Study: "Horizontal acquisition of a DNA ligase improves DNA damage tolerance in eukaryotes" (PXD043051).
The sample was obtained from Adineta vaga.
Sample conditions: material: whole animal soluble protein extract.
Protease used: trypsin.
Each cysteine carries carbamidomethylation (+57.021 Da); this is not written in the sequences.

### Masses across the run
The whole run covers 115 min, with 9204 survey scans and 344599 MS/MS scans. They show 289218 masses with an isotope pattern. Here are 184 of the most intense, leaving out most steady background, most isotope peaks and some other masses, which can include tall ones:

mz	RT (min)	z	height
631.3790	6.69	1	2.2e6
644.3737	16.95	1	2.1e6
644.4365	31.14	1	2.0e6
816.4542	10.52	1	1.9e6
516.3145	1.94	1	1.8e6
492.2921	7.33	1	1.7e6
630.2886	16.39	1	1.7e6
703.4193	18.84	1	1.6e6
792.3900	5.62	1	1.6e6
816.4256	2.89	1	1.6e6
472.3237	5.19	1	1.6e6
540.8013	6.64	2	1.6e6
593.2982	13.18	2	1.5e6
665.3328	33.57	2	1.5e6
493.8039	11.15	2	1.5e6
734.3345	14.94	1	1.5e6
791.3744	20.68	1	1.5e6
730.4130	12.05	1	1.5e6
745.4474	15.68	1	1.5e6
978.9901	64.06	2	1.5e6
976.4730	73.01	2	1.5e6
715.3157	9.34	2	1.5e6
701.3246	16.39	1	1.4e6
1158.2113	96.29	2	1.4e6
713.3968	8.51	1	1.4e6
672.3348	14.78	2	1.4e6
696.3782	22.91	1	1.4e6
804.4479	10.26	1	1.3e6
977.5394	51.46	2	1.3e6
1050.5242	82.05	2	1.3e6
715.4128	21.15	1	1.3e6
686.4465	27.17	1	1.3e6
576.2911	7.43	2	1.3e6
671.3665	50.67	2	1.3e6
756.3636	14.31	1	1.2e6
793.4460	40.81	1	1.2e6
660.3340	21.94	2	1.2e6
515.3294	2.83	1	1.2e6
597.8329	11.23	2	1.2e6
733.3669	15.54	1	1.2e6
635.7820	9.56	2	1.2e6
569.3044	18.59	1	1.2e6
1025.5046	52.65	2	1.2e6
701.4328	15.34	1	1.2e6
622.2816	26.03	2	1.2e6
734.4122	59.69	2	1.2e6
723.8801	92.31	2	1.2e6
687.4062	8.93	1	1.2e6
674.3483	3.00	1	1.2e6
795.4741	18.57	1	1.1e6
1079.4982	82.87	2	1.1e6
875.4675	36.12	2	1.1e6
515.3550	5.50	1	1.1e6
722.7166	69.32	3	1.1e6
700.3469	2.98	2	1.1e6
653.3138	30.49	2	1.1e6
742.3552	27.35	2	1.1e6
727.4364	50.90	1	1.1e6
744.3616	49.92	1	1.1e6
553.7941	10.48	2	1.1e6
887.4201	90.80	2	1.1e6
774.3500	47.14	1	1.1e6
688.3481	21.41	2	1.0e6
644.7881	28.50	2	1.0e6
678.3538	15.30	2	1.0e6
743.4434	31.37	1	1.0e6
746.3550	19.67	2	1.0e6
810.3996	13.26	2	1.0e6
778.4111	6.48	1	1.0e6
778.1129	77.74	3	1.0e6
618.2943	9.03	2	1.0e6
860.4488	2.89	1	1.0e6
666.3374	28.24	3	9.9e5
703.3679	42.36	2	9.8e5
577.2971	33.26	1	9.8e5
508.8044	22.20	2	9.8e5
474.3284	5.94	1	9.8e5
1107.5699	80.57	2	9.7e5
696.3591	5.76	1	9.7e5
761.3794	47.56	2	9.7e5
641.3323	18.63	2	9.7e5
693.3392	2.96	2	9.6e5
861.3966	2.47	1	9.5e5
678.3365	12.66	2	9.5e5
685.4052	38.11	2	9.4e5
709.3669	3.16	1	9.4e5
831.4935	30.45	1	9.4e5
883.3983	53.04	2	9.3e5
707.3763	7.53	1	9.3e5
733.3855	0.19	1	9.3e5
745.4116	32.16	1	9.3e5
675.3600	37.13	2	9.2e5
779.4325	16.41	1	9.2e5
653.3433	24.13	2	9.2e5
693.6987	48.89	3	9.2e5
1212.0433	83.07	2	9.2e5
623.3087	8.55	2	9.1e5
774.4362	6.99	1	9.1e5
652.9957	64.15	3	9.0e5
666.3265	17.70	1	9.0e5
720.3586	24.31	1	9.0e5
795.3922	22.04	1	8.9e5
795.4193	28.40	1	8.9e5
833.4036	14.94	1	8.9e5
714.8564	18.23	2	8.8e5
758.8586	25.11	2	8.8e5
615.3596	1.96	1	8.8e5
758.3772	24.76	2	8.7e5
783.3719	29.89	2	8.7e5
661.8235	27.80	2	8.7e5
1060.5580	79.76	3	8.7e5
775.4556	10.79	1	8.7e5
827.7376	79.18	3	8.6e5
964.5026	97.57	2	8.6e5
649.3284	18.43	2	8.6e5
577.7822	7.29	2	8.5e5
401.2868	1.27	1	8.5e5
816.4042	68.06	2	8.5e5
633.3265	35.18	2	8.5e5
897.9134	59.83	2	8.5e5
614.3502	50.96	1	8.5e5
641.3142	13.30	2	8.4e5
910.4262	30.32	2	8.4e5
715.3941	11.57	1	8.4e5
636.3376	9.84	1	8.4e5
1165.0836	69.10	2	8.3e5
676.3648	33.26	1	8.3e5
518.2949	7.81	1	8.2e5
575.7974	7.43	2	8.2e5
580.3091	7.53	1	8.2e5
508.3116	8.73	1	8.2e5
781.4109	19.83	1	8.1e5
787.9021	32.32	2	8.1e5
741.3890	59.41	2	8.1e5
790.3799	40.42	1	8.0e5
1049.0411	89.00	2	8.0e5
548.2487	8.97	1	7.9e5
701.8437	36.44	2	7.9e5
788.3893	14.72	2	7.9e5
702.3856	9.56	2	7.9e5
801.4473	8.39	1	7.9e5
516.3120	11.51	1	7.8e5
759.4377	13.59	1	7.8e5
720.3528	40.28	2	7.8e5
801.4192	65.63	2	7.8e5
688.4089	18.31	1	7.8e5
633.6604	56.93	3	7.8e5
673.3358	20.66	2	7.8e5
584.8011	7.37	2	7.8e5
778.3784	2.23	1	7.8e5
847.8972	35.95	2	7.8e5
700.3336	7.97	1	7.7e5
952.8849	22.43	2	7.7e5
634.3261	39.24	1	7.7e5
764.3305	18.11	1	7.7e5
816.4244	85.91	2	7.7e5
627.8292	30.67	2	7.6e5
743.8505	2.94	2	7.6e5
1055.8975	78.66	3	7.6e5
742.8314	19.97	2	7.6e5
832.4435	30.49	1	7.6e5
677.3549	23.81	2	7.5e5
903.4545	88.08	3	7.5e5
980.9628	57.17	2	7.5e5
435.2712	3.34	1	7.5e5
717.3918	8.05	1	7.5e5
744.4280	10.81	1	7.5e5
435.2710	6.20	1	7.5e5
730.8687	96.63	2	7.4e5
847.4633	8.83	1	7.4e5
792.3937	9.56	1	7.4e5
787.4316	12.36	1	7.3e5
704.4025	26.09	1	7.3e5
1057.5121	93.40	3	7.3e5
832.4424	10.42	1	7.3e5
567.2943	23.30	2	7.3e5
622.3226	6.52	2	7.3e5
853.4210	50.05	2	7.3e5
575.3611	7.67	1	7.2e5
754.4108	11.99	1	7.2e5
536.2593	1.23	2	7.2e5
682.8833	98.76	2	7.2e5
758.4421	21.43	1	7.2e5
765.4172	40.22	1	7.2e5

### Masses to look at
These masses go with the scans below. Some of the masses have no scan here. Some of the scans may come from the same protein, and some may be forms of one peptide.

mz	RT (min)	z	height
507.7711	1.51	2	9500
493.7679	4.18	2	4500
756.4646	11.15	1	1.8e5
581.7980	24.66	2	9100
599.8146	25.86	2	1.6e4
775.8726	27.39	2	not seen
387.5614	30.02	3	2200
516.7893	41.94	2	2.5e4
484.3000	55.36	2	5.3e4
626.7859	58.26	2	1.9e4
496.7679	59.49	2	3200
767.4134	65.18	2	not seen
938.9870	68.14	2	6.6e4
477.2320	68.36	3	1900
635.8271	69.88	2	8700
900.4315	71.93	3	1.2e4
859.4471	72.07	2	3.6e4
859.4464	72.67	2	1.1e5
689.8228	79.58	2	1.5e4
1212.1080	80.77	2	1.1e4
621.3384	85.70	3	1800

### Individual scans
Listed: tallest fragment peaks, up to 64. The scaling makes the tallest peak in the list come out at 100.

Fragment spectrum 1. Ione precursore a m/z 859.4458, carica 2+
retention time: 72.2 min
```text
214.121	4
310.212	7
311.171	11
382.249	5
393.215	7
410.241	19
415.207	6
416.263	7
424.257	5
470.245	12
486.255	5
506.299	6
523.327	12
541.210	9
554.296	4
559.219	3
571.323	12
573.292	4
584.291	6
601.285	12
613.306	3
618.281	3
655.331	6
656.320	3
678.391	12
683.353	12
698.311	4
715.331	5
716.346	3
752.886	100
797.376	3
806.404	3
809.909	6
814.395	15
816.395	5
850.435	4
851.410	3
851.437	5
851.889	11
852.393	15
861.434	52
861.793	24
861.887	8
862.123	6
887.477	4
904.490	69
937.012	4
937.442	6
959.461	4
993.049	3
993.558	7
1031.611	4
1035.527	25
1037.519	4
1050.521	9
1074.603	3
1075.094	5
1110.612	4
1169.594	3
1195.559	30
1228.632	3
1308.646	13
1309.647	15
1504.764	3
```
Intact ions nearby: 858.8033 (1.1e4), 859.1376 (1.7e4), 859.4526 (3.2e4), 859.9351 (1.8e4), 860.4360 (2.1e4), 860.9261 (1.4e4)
Shortlist:
1) VNPVLCMPEYVIQR (very strong, 99%)
Identified fragments: {"b2": 214.121, "internal-PVL": 310.212, "b3": 311.171, "b4-NH3": 393.215, "b4": 410.241, "y3": 416.263, "internal-NPVL": 424.257, "internal-PVLC": 470.245, "b5-NH3": 506.299, "b5": 523.327, "internal-PVLCM": 601.285, "y5": 678.391, "b6": 683.353, "y12++": 752.886, "b7-NH3": 797.376, "y13++": 809.909, "b7": 814.395, "p-H2O++": 850.435, "y7": 904.490, "y8": 1035.527, "y9": 1195.559, "y10": 1308.646, "y10 isotope": 1309.647, "y12": 1504.764}

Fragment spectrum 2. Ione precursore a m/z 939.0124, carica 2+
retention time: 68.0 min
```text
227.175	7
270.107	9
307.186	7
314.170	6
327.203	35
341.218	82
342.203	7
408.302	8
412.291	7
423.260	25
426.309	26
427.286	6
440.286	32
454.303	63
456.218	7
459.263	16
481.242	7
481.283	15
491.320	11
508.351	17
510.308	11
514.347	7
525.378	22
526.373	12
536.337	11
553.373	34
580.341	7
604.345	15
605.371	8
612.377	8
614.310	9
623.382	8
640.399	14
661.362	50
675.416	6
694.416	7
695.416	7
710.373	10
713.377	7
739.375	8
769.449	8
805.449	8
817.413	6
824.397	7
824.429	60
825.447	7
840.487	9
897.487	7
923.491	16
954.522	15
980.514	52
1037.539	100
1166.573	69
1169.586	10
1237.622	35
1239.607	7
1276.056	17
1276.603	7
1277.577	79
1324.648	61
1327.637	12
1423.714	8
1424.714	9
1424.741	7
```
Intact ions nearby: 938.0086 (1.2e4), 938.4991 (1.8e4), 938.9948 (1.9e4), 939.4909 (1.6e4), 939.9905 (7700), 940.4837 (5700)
Shortlist:
1) LLNLVSAEGGVYGGASTIR (very strong, 99%)
Identified fragments: {"b2": 227.175, "internal-NLV": 327.203, "b3": 341.218, "a4": 426.309, "internal-LNLV": 440.286, "b4": 454.303, "y4-NH3": 459.263, "a5": 525.378, "b5-NH3": 536.337, "b5": 553.373, "y6": 604.345, "b6-NH3": 623.382, "b6": 640.399, "y7": 661.362, "b7-NH3": 694.416, "y17-NH3++": 817.413, "y8": 824.429, "b8": 840.487, "b9": 897.487, "y9": 923.491, "b10": 954.522, "y10": 980.514, "y11": 1037.539, "y12": 1166.573, "y13": 1237.622, "y14": 1324.648, "y15": 1423.714, "y15 isotope": 1424.714}

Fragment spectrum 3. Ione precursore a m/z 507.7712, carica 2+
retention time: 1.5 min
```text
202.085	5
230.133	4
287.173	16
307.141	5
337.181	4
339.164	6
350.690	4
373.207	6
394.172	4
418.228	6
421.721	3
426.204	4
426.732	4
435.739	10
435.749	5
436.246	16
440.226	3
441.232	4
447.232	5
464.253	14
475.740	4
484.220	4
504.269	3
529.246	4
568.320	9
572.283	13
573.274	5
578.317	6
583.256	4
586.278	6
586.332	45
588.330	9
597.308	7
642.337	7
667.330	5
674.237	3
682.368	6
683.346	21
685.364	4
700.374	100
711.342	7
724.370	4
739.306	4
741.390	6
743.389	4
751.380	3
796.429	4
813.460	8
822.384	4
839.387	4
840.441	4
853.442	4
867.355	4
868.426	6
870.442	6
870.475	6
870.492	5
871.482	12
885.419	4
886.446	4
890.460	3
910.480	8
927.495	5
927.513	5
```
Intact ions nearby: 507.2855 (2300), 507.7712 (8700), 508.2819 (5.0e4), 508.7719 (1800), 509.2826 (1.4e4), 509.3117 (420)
Shortlist:
1) SGGLNGRPEK (very strong, 99%)
Identified fragments: {"b3": 202.085, "y6++": 350.690, "y3": 373.207, "b9-NH3++": 426.204, "y8-H2O++": 426.732, "y8++": 435.739, "internal-GRPE": 440.226, "y9++": 464.253, "y5-H2O": 568.320, "y5": 586.332, "b7": 642.337, "y6-H2O": 682.368, "y6-NH3": 683.346, "y6": 700.374, "y7-NH3": 796.429, "y7": 813.460, "y8-NH3": 853.442, "b9": 868.426, "y8": 870.475, "y9-NH3": 910.480, "y9": 927.495}

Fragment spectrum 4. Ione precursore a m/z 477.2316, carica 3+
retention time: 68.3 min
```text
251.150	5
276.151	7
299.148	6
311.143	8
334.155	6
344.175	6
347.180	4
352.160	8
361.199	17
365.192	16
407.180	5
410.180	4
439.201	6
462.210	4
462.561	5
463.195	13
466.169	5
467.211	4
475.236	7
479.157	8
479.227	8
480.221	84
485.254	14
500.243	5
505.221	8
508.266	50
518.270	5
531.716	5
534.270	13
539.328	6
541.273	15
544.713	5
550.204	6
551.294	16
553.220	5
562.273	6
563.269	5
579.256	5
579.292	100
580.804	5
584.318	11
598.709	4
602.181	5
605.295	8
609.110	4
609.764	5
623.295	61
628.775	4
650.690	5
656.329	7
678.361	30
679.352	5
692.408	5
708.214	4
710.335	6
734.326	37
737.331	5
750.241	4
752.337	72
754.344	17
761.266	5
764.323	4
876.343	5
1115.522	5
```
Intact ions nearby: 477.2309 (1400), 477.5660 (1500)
Shortlist:
1) NIHDVVEDFWR (very strong, 99%)
Identified fragments: {"internal-IH": 251.150, "internal-FW": 334.155, "y2-NH3": 344.175, "b3-H2O": 347.180, "internal-HDV": 352.160, "y2": 361.199, "b3": 365.192, "b4-H2O": 462.210, "b4-NH3": 463.195, "b4": 480.221, "y3": 508.266, "a5": 551.294, "b5": 579.292, "y4": 623.295, "b6": 678.361, "y5-H2O": 734.326, "y5": 752.337}

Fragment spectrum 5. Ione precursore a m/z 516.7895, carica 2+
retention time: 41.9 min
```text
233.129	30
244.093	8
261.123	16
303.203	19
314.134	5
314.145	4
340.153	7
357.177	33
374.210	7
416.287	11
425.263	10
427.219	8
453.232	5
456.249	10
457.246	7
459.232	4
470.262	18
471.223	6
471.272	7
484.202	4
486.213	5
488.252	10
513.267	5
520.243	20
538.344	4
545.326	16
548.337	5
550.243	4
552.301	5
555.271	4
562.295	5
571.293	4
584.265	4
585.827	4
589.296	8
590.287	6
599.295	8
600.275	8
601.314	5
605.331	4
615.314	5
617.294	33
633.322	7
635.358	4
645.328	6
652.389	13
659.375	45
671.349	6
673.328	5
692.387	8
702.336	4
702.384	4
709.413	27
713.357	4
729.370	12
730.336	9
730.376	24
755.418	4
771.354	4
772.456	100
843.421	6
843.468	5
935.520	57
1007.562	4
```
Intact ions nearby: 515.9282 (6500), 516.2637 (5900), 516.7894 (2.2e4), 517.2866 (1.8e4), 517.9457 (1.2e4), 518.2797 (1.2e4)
Shortlist:
1) PYINELVGK (very strong, 99%)
Identified fragments: {"a2": 233.129, "internal-NE": 244.093, "b2": 261.123, "y3": 303.203, "internal-INE": 357.177, "b3": 374.210, "y4": 416.287, "internal-INEL": 470.262, "b4-NH3": 471.223, "b4": 488.252, "internal-YINE": 520.243, "y5": 545.326, "a5": 589.296, "b5-NH3": 600.275, "b5": 617.294, "y6": 659.375, "a6": 702.384, "b6-NH3": 713.357, "b6": 730.376, "y7-NH3": 755.418, "y7": 772.456, "y8": 935.520}

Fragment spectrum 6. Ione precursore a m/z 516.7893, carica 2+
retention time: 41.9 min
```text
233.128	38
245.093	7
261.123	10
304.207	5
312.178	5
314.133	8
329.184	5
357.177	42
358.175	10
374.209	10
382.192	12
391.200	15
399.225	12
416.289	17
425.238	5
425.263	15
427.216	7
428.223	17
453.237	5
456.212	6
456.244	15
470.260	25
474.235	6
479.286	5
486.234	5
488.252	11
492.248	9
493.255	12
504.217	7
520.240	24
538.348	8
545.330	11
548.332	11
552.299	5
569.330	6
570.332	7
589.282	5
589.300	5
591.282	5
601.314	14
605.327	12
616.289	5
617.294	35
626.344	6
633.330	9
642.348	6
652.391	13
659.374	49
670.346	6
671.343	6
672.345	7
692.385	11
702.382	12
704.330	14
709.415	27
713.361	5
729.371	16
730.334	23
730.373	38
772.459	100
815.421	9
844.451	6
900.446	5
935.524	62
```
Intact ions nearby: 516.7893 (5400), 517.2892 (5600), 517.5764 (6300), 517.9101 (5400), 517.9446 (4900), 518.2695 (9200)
The same precursor as scan 5 and at about the same time. Recurring here: that scan's b4, b5, b6, y4, y5, y6, y7 and y8.
Shortlist:
1) PYINELVGK (very strong, 99%)
Identified fragments: {"a2": 233.128, "b2": 261.123, "internal-INE": 357.177, "b3": 374.209, "internal-YIN": 391.200, "internal-ELVG": 399.225, "y4": 416.289, "internal-NELV": 456.244, "internal-INEL": 470.260, "b4": 488.252, "internal-YINE": 520.240, "y5": 545.330, "a5": 589.300, "b5": 617.294, "y6-NH3": 642.348, "y6": 659.374, "a6": 702.382, "b6": 730.373, "y7": 772.459, "y8": 935.524}

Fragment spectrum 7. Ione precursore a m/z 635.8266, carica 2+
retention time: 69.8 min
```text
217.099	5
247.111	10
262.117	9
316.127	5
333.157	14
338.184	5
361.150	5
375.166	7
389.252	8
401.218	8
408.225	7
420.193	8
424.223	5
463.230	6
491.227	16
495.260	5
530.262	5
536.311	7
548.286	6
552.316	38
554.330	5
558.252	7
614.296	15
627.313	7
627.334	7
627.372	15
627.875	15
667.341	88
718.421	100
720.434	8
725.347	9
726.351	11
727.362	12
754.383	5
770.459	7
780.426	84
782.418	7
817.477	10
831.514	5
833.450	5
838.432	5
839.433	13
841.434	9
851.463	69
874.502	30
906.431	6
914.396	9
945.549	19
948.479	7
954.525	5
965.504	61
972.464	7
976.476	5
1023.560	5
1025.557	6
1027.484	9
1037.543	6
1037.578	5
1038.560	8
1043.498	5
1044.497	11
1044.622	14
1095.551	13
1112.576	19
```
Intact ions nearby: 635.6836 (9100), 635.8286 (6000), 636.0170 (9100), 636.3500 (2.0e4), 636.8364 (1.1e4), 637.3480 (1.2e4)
Shortlist:
1) SAFNALDYLTR (very strong, 99%)
Identified fragments: {"internal-FN": 262.117, "internal-AFN": 333.157, "y3": 389.252, "b4": 420.193, "a5": 463.230, "b5": 491.227, "y9-NH3++": 548.286, "y4": 552.316, "p-NH3++": 627.313, "y5": 667.341, "y6": 780.426, "y7-H2O": 833.450, "y7": 851.463, "y8-NH3": 948.479, "y8": 965.504, "y9-NH3": 1095.551, "y9": 1112.576}
Apparently also in the isolation window: QVVNIPSFIVR/2 at m/z 636.38, with b5 554.330, y6 718.421, y7 831.514, y8 945.549, y9 1044.622

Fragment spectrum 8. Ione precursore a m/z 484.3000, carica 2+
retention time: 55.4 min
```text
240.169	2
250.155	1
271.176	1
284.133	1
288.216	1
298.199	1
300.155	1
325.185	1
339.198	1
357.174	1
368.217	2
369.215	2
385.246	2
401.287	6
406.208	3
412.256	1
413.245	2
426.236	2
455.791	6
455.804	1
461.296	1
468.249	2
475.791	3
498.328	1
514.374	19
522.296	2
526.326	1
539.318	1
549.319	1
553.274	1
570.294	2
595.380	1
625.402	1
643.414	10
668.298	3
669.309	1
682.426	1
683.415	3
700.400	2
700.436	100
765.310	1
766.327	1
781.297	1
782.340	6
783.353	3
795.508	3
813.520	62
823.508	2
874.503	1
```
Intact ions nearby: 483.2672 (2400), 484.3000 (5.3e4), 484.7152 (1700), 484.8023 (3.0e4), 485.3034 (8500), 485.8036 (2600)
Shortlist:
1) GPLGEILIR (very strong, 99%)
Identified fragments: {"a3": 240.169, "b3-H2O": 250.155, "y2-NH3": 271.176, "internal-LGE": 300.155, "b4": 325.185, "y3": 401.287, "y8++": 455.791, "p-NH3++": 475.791, "y4": 514.374, "y5-H2O": 625.402, "y5": 643.414, "y6-H2O": 682.426, "y6-NH3": 683.415, "y6": 700.436, "y7-H2O": 795.508, "y7": 813.520}

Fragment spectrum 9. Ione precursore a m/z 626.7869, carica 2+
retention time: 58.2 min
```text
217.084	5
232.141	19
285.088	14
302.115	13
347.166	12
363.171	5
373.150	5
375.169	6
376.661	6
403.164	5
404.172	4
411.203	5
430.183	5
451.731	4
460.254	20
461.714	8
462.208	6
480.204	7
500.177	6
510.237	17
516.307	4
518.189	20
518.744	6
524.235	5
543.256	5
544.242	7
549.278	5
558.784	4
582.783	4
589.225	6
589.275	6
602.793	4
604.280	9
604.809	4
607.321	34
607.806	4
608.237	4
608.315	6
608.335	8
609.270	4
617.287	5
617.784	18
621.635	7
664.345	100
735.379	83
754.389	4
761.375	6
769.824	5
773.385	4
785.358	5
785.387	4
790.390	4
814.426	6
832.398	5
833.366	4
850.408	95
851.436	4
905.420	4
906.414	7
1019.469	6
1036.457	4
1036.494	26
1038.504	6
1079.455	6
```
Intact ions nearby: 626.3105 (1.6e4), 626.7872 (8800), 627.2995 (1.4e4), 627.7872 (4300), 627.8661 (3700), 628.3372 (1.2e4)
Shortlist:
1) TDWDAGFIDGR (very strong, 99%)
Identified fragments: {"b2": 217.084, "y2": 232.141, "internal-DW": 302.115, "y3": 347.166, "internal-WDA": 373.150, "a3": 375.169, "b3": 403.164, "y4": 460.254, "b4-H2O": 500.177, "y9-NH3++": 510.237, "b4": 518.189, "y9++": 518.744, "b5": 589.225, "y5": 607.321, "p-H2O++": 617.784, "y6": 664.345, "y7": 735.379, "y8-H2O": 832.398, "y8-NH3": 833.366, "y8": 850.408, "b8": 906.414, "y9-NH3": 1019.469, "y9": 1036.494}

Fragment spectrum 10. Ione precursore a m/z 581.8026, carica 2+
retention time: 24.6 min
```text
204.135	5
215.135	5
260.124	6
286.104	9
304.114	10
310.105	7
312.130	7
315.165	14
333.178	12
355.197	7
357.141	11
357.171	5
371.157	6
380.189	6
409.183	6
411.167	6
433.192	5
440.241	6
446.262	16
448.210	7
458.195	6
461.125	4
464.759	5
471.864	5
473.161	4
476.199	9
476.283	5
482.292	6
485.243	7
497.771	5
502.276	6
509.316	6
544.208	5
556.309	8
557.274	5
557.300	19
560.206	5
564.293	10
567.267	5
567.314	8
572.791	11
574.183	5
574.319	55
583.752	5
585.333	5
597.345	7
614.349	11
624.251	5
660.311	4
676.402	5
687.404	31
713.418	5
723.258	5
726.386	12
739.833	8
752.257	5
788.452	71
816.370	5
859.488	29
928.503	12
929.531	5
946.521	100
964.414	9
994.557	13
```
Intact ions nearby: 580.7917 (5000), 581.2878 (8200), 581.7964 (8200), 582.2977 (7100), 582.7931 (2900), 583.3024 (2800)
Shortlist:
1) SESATIQLEGK (very strong, 99%)
Identified fragments: {"y2": 204.135, "internal-SAT": 260.124, "b3-H2O": 286.104, "b3": 304.114, "y3-H2O": 315.165, "y3": 333.178, "b4-H2O": 357.141, "y4": 446.262, "y9-H2O++": 464.759, "b5": 476.199, "y5-H2O": 556.309, "p-H2O++": 572.791, "y5": 574.319, "y6": 687.404, "y7": 788.452, "y8": 859.488, "y9-H2O": 928.503, "y9": 946.521}

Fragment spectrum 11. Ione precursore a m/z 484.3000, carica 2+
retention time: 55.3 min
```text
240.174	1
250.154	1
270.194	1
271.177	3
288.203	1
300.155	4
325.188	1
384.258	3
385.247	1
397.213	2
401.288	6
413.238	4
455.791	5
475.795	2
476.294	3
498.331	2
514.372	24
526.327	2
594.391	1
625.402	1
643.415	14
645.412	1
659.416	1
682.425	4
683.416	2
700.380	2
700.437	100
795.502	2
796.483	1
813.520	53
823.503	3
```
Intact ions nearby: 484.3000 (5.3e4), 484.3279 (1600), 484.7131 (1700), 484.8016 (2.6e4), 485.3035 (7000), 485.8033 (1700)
Same precursor as scan 8 and at about the same time. Recurring here: that scan's b4, y3, y4, y5, y6, y7 and y8++.
Shortlist:
1) GPLGEILIR (very strong, 99%)
Identified fragments: {"a3": 240.174, "b3-H2O": 250.154, "y2-H2O": 270.194, "y2-NH3": 271.177, "y2": 288.203, "internal-LGE": 300.155, "b4": 325.188, "y3-NH3": 384.258, "y3": 401.288, "internal-LGEI": 413.238, "y8++": 455.791, "y4": 514.372, "y5-H2O": 625.402, "y5": 643.415, "y6-H2O": 682.425, "y6-NH3": 683.416, "y6": 700.437, "y7": 813.520}

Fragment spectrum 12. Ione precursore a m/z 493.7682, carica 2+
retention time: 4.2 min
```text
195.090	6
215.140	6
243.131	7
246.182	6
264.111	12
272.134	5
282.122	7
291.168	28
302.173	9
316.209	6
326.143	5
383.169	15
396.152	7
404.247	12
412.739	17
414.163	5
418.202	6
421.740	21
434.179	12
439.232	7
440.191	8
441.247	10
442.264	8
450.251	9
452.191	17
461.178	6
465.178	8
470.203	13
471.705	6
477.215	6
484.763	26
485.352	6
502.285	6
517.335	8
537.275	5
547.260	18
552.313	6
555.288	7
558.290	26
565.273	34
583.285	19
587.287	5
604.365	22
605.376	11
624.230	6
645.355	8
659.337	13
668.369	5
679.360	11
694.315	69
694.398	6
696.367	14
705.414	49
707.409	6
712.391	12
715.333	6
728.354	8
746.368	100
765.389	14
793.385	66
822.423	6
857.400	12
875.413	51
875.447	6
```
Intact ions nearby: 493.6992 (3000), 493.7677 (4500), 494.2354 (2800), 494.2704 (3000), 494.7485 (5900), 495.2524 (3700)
Shortlist:
1) SGHTSLISGK (very strong, 99%)
Identified fragments: {"b3-H2O": 264.111, "b3": 282.122, "y3": 291.168, "internal-TSL": 302.173, "b4": 383.169, "y4": 404.247, "y8-H2O++": 412.739, "y8++": 421.740, "internal-HTSL": 439.232, "y9-H2O++": 441.247, "y9++": 450.251, "b5-H2O": 452.191, "b5": 470.203, "p-H2O++": 484.763, "y5": 517.335, "a6": 555.288, "b6-H2O": 565.273, "b6": 583.285, "y6": 604.365, "a7": 668.369, "b7": 696.367, "y7": 705.414, "b8-H2O": 765.389, "b9-H2O": 822.423}

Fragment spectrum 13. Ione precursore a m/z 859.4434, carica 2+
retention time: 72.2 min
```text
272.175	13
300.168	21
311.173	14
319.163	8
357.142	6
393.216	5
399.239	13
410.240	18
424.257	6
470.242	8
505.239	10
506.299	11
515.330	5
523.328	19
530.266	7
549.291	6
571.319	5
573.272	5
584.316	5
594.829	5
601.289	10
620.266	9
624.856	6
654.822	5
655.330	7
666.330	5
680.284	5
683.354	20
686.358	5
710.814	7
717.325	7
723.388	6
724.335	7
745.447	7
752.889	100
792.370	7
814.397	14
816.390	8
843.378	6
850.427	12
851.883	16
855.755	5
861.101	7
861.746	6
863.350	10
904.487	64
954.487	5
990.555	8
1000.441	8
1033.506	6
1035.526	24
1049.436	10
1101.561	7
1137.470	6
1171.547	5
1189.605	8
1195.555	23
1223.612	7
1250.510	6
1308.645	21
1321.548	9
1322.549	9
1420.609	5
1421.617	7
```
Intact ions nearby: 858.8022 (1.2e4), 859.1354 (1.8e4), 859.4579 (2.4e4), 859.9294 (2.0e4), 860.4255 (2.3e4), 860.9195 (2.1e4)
Same precursor as scan 1 and at about the same time. Shared peaks include that scan's b5, b6, b7, y7, y8, y9, y10 and y12++.
Shortlist:
1) VNPVLCMPEYVIQR (very strong, 98%)
Identified fragments: {"b3": 311.173, "b4-NH3": 393.216, "y3-NH3": 399.239, "b4": 410.240, "internal-NPVL": 424.257, "internal-PVLC": 470.242, "b5-NH3": 506.299, "y4": 515.330, "b5": 523.328, "y10++": 654.822, "y10++ isotope": 655.330, "b6-NH3": 666.330, "b6": 683.354, "y12++": 752.889, "b7": 814.397, "p-H2O++": 850.427, "y7": 904.487, "y8": 1035.526, "y9": 1195.555, "y10": 1308.645}

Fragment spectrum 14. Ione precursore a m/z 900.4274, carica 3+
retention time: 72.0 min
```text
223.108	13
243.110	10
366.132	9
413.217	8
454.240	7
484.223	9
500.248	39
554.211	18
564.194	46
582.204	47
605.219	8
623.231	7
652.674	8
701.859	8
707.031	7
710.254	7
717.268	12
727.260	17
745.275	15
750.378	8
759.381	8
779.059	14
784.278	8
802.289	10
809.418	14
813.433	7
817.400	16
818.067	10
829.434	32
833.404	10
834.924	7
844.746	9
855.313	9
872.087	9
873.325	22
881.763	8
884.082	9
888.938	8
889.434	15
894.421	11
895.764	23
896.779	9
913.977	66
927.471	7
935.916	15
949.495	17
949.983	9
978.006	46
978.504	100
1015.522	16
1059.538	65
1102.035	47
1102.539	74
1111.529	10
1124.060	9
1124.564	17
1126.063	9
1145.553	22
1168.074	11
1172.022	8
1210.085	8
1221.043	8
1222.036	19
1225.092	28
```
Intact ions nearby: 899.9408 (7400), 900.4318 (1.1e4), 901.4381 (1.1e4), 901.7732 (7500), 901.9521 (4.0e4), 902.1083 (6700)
Shortlist:
1) SYDSEYGAPLVDHHIWPALMQGGR (strong, 90%)
Identified fragments: {"a2": 223.108, "internal-QGG": 243.110, "b3": 366.132, "a5": 554.211, "b5-H2O": 564.194, "b5": 582.204, "y12++": 701.859, "b6-H2O": 727.260, "y13++": 759.381, "b7-H2O": 784.278, "b7": 802.289, "y8": 829.434, "b8-H2O": 855.313, "b8": 873.325, "p-H2O+++": 894.421, "y16++": 913.977, "b16++": 935.916, "y17++": 949.495, "y18++": 978.006, "y18++ isotope": 978.504, "y9": 1015.522, "y19++": 1059.538, "y20++": 1124.060, "y20++ isotope": 1124.564, "y22++": 1225.092}

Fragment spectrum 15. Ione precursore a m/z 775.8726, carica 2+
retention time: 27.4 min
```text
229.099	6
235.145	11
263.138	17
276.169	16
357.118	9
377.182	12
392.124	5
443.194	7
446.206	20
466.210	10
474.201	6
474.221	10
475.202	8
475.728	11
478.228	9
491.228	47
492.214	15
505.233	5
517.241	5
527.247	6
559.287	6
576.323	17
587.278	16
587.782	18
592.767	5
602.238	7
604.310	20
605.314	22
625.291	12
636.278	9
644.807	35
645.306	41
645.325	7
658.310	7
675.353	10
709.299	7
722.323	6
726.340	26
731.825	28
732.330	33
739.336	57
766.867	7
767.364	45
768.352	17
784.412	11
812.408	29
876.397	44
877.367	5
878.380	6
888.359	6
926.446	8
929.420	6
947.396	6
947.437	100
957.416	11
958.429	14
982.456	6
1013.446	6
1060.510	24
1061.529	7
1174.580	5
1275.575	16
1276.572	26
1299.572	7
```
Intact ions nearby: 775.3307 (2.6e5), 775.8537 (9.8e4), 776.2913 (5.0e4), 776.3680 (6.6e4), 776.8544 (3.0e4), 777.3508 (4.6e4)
Shortlist:
1) VYNNIAHNFSDTR (very strong, 99%)
Identified fragments: {"a2": 235.145, "b2": 263.138, "y2": 276.169, "b3": 377.182, "b4-NH3": 474.201, "y8++": 474.221, "y4": 478.228, "b4": 491.228, "b5-NH3": 587.278, "y10++": 587.782, "b5": 604.310, "y5": 625.291, "y11++": 644.807, "y11++ isotope": 645.306, "b6-NH3": 658.310, "b6": 675.353, "y6-NH3": 722.323, "y12++": 726.340, "y6": 739.336, "p-H2O++": 766.867, "p-NH3++": 767.364, "a7": 784.412, "b7": 812.408, "y7": 876.397, "b8": 926.446, "y8-H2O": 929.420, "y8": 947.437, "y9": 1060.510, "y10": 1174.580, "b11": 1275.575}

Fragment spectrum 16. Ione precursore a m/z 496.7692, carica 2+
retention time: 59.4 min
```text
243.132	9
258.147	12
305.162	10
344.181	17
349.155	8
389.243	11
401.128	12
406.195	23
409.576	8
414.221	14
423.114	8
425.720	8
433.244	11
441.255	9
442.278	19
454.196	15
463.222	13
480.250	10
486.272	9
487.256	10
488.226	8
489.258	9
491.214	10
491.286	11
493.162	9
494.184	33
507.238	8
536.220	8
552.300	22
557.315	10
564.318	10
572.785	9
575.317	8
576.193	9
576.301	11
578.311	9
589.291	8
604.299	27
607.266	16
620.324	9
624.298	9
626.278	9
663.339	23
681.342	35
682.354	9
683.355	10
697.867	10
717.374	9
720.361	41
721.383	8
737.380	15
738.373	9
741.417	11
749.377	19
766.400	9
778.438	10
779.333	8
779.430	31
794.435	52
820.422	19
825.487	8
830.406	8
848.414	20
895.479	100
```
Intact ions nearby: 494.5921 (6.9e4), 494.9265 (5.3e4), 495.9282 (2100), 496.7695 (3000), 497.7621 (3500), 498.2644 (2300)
Shortlist:
1) PTIEYLEK (very strong, 99%)
Identified fragments: {"y2-H2O": 258.147, "internal-TIE": 344.181, "y3": 389.243, "internal-IEY": 406.195, "y4": 552.300, "a5": 576.301, "b5": 604.299, "y5-H2O": 663.339, "y5": 681.342, "b6": 717.374, "y6": 794.435, "y7": 895.479}

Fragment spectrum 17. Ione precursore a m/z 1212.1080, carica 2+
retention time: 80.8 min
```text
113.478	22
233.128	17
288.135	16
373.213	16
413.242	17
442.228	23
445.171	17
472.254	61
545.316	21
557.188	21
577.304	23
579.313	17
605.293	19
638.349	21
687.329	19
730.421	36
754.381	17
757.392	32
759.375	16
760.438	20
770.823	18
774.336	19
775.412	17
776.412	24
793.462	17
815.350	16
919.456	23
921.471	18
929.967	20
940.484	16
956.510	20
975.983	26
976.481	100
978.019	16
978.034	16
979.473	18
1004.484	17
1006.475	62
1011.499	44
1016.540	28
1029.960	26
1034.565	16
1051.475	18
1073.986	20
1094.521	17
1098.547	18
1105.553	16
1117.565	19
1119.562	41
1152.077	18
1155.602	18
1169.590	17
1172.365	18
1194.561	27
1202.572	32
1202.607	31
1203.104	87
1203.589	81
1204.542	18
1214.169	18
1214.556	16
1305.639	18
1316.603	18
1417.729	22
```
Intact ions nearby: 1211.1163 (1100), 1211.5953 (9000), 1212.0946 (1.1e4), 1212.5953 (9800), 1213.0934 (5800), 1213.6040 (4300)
Shortlist: unknown

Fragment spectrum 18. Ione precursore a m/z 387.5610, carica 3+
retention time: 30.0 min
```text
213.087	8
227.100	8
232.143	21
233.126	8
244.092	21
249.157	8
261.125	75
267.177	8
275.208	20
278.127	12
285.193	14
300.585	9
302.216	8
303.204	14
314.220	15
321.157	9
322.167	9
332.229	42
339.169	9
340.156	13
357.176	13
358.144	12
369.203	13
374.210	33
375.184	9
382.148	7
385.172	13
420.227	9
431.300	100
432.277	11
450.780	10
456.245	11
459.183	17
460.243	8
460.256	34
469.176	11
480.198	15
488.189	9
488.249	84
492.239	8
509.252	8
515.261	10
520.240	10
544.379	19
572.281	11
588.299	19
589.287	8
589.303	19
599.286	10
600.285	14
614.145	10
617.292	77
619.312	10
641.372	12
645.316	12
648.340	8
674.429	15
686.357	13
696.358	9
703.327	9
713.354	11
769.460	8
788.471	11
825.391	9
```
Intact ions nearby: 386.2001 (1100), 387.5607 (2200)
Against scan 5, this peptide measures about 128.10 Da heavier. The peaks in common include that scan's b2, b3, b4 and b5. Moved by the same mass: scan 5's y3 to 431.300 (y4 here), y4 to 544.379 (y5 here).
Shortlist:
1) PYINELVGKK (very strong, 99%)
Identified fragments: {"a2": 233.126, "internal-NE": 244.092, "b2": 261.125, "y2": 275.208, "internal-VGK": 285.193, "y3-H2O": 314.220, "y3": 332.229, "internal-INE-H2O": 339.169, "internal-INE": 357.176, "b3": 374.210, "y4": 431.300, "y8++": 450.780, "internal-NELV": 456.245, "a4": 460.256, "b4": 488.249, "internal-YINE": 520.240, "y5": 544.379, "a5": 589.303, "b5-H2O": 599.286, "b5": 617.292, "b6-NH3": 713.354, "y7-H2O": 769.460}

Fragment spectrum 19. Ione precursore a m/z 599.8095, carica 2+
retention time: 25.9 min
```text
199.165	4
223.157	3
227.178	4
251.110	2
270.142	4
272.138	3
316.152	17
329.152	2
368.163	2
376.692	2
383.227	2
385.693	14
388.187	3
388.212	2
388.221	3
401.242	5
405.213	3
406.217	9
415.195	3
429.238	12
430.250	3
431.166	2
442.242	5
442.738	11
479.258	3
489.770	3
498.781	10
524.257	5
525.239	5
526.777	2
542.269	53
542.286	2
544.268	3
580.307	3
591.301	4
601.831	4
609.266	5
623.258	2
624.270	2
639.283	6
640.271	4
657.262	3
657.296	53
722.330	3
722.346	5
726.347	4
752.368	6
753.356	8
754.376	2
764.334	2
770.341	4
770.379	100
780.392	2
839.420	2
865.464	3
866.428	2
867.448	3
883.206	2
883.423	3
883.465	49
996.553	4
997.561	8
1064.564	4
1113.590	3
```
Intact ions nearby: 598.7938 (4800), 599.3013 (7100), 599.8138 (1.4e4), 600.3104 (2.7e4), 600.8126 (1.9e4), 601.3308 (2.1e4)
Shortlist:
1) SDIILDHTER (very strong, 99%)
Identified fragments: {"internal-II": 227.178, "b3": 316.152, "y5++": 329.152, "y6-H2O++": 376.692, "y6++": 385.693, "y3-NH3": 388.187, "a4": 401.242, "y3": 405.213, "b4": 429.238, "y7++": 442.242, "y8-H2O++": 489.770, "y8++": 498.781, "y4-H2O": 524.257, "y4-NH3": 525.239, "y4": 542.269, "p-NH3++": 591.301, "y5-H2O": 639.283, "y5-NH3": 640.271, "y5": 657.296, "y6-H2O": 752.368, "y6-NH3": 753.356, "y6": 770.379, "y7-H2O": 865.464, "y7-NH3": 866.428, "y7": 883.465, "y8": 996.553}

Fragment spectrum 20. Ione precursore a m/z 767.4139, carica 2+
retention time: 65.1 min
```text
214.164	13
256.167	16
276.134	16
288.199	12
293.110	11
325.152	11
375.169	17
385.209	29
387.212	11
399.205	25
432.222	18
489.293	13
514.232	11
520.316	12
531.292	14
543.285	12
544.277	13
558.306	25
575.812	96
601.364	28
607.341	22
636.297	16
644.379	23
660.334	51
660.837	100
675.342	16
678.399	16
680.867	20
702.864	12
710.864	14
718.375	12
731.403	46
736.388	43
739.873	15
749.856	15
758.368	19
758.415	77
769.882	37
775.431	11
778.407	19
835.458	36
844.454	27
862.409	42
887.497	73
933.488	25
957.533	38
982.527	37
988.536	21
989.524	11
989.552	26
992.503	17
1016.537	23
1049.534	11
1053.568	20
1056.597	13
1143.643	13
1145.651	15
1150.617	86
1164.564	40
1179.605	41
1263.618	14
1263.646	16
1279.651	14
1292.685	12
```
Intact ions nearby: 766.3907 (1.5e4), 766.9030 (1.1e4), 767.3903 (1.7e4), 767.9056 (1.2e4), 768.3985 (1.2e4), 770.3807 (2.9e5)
Shortlist: unidentified

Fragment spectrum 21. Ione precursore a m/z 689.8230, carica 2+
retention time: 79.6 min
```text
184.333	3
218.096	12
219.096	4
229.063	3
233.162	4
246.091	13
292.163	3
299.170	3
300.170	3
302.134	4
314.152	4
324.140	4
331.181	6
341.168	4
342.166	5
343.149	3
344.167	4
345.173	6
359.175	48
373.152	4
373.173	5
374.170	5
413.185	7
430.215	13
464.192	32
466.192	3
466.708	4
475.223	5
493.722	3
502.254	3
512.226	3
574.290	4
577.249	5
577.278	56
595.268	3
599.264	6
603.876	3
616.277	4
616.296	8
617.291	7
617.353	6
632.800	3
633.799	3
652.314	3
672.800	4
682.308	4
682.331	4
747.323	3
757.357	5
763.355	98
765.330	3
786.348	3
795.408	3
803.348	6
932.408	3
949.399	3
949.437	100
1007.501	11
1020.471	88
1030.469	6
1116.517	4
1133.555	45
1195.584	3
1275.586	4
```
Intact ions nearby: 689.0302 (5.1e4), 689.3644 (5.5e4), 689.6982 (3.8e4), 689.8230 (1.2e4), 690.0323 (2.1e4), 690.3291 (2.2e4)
Shortlist:
1) NMLAWWLCER (very strong, 99%)
Identified fragments: {"a2": 218.096, "b2-NH3": 229.063, "b2": 246.091, "internal-WL": 300.170, "a3": 331.181, "b3-H2O": 341.168, "b3": 359.175, "y5-H2O++": 373.173, "b4-NH3": 413.185, "b4": 430.215, "y3": 464.192, "y6-NH3++": 466.708, "y6++": 475.223, "y4": 577.278, "b5-NH3": 599.264, "b5": 616.296, "y9++": 632.800, "y5": 763.355, "y6-NH3": 932.408, "y6": 949.437, "y7": 1020.471, "y8-NH3": 1116.517, "y8": 1133.555}

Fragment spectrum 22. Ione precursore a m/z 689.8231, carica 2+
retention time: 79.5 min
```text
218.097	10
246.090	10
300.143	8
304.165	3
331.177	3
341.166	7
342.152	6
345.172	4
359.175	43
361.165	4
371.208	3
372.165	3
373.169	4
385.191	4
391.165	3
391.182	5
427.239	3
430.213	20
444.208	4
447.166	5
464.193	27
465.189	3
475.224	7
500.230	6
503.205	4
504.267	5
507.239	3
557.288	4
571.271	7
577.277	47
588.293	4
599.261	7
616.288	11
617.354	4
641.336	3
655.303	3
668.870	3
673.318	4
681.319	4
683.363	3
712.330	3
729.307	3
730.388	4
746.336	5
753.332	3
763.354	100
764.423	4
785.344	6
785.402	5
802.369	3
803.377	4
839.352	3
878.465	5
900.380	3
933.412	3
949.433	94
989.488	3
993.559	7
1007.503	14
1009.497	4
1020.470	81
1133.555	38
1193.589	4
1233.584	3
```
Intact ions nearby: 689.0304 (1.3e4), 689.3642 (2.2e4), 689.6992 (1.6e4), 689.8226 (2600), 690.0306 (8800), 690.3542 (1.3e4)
The same precursor as scan 21 and at about the same time. The peaks in common include scan 21's b5, y3, y4, y5, y6, y6++, y7 and y8.
Shortlist:
1) NMLAWWLCER (very strong, 99%)
Identified fragments: {"a2": 218.097, "b2": 246.090, "y2": 304.165, "a3": 331.177, "b3-H2O": 341.166, "b3-NH3": 342.152, "b3": 359.175, "internal-LAW": 371.208, "b4": 430.213, "y3-NH3": 447.166, "y3": 464.193, "y6++": 475.224, "internal-LAWW": 557.288, "y4": 577.277, "a5": 588.293, "b5-NH3": 599.261, "b5": 616.288, "y5-NH3": 746.336, "y5": 763.354, "b6-NH3": 785.344, "b6": 802.369, "y6": 949.433, "y7": 1020.470, "y8": 1133.555}

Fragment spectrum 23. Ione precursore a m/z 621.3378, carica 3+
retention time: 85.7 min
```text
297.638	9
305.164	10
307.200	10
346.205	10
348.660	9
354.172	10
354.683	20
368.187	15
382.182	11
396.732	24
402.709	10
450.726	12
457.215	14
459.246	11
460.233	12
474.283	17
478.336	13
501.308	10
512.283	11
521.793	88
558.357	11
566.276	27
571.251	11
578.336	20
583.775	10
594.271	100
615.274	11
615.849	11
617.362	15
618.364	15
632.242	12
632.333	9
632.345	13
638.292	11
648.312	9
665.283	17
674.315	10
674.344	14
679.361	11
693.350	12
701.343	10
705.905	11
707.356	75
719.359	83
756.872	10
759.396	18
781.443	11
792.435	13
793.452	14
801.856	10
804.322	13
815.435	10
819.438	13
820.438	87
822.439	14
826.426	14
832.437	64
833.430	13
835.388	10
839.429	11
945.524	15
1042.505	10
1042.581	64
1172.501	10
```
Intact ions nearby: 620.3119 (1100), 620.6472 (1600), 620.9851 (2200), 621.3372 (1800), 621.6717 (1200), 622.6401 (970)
Shortlist:
1) PLDMHLIPLLSEQLDK (very strong, 99%)
Identified fragments: {"b5++": 297.638, "b4": 457.215, "b8++": 459.246, "y9++": 521.793, "a5": 566.276, "y10++": 578.336, "b5": 594.271, "b11++": 615.849, "y5": 632.333, "a6": 679.361, "y6-H2O": 701.343, "b6": 707.356, "y6": 719.359, "b14-NH3++": 792.435, "b7": 820.438, "y14++": 826.426, "y7": 832.437, "y8": 945.524, "y9": 1042.581}

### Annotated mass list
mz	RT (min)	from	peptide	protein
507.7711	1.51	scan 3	SGGLNGRPEK	Geranylgeranyl transferase type-2 subunit beta (A0A814H230)
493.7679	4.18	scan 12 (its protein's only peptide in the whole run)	SGHTSLISGK	Uncharacterized protein (A0A813S909) (rests on one peptide)
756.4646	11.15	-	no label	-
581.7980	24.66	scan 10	SESATIQLEGK	AAA+ ATPase domain-containing protein (A0A815D2Z0)
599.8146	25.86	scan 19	SDIILDHTER	Mitochondria-eating protein (A0A814AWC7)
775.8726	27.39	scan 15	VYNNIAHNFSDTR	RRM domain-containing protein (A0A814MQZ0)
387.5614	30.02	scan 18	PYINELVGKK	Sm protein F (A0A816HP36)
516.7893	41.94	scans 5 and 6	PYINELVGK	Sm protein F (A0A816HP36)
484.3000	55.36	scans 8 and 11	GPLGEILIR	Sm protein F (A0A816HP36)
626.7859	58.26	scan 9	TDWDAGFIDGR	RRM domain-containing protein (A0A814MQZ0)
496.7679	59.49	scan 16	PTIEYLEK	Uncharacterized protein (A0A814SD94)
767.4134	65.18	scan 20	no label	-
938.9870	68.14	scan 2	LLNLVSAEGGVYGGASTIR	Mitochondria-eating protein (A0A814AWC7)
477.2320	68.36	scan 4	NIHDVVEDFWR	Uncharacterized protein (A0A814SD94)
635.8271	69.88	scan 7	SAFNALDYLTR	Uncharacterized protein (A0A814SD94)
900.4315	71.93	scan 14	SYDSEYGAPLVDHHIWPALMQGGR	Mitochondria-eating protein (A0A814AWC7)
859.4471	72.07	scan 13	VNPVLCMPEYVIQR	Geranylgeranyl transferase type-2 subunit beta (A0A814H230)
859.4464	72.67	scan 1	VNPVLCMPEYVIQR	Geranylgeranyl transferase type-2 subunit beta (A0A814H230)
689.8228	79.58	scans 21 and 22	NMLAWWLCER	Geranylgeranyl transferase type-2 subunit beta (A0A814H230)
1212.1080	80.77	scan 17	no label	-
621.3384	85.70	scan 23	PLDMHLIPLLSEQLDK	AAA+ ATPase domain-containing protein (A0A815D2Z0)

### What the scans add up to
- Scans 1, 3, 13, 21 and 22: 3 peptides of Geranylgeranyl transferase type-2 subunit beta (XAT740_LOCUS13361, A0A814H230, Adineta ricciae). These scans cover residues 218-227, 232-241 and 318-331 of its 339 residues.
- Scans 2, 14 and 19: 3 peptides of Mitochondria-eating protein (BJG266_LOCUS5484, A0A814AWC7, Adineta steineri). These scans cover residues 59-77, 201-210 and 419-442 of its 500 residues.
- Scans 4, 7 and 16: 3 peptides of Uncharacterized protein (XAT740_LOCUS20665, A0A814SD94, Adineta ricciae). These scans cover residues 131-138, 166-176 and 267-277 of its 285 residues.
- Scans 5, 6, 8, 11 and 18: 3 peptides of Sm protein F (EDS130_LOCUS30245, A0A816HP36, Adineta ricciae). These scans cover residues 14-23 and 62-70 of its 91 residues.
- Scans 9 and 15: 2 peptides of RRM domain-containing protein (IZO911_LOCUS21902, A0A814MQZ0, Adineta steineri). These scans cover residues 35-47 and 328-338 of its 381 residues.
- Scans 10 and 23: 2 peptides of AAA+ ATPase domain-containing protein (JYZ213_LOCUS31811, A0A815D2Z0, Adineta steineri). These scans cover residues 647-662 and 925-935 of its 1090 residues.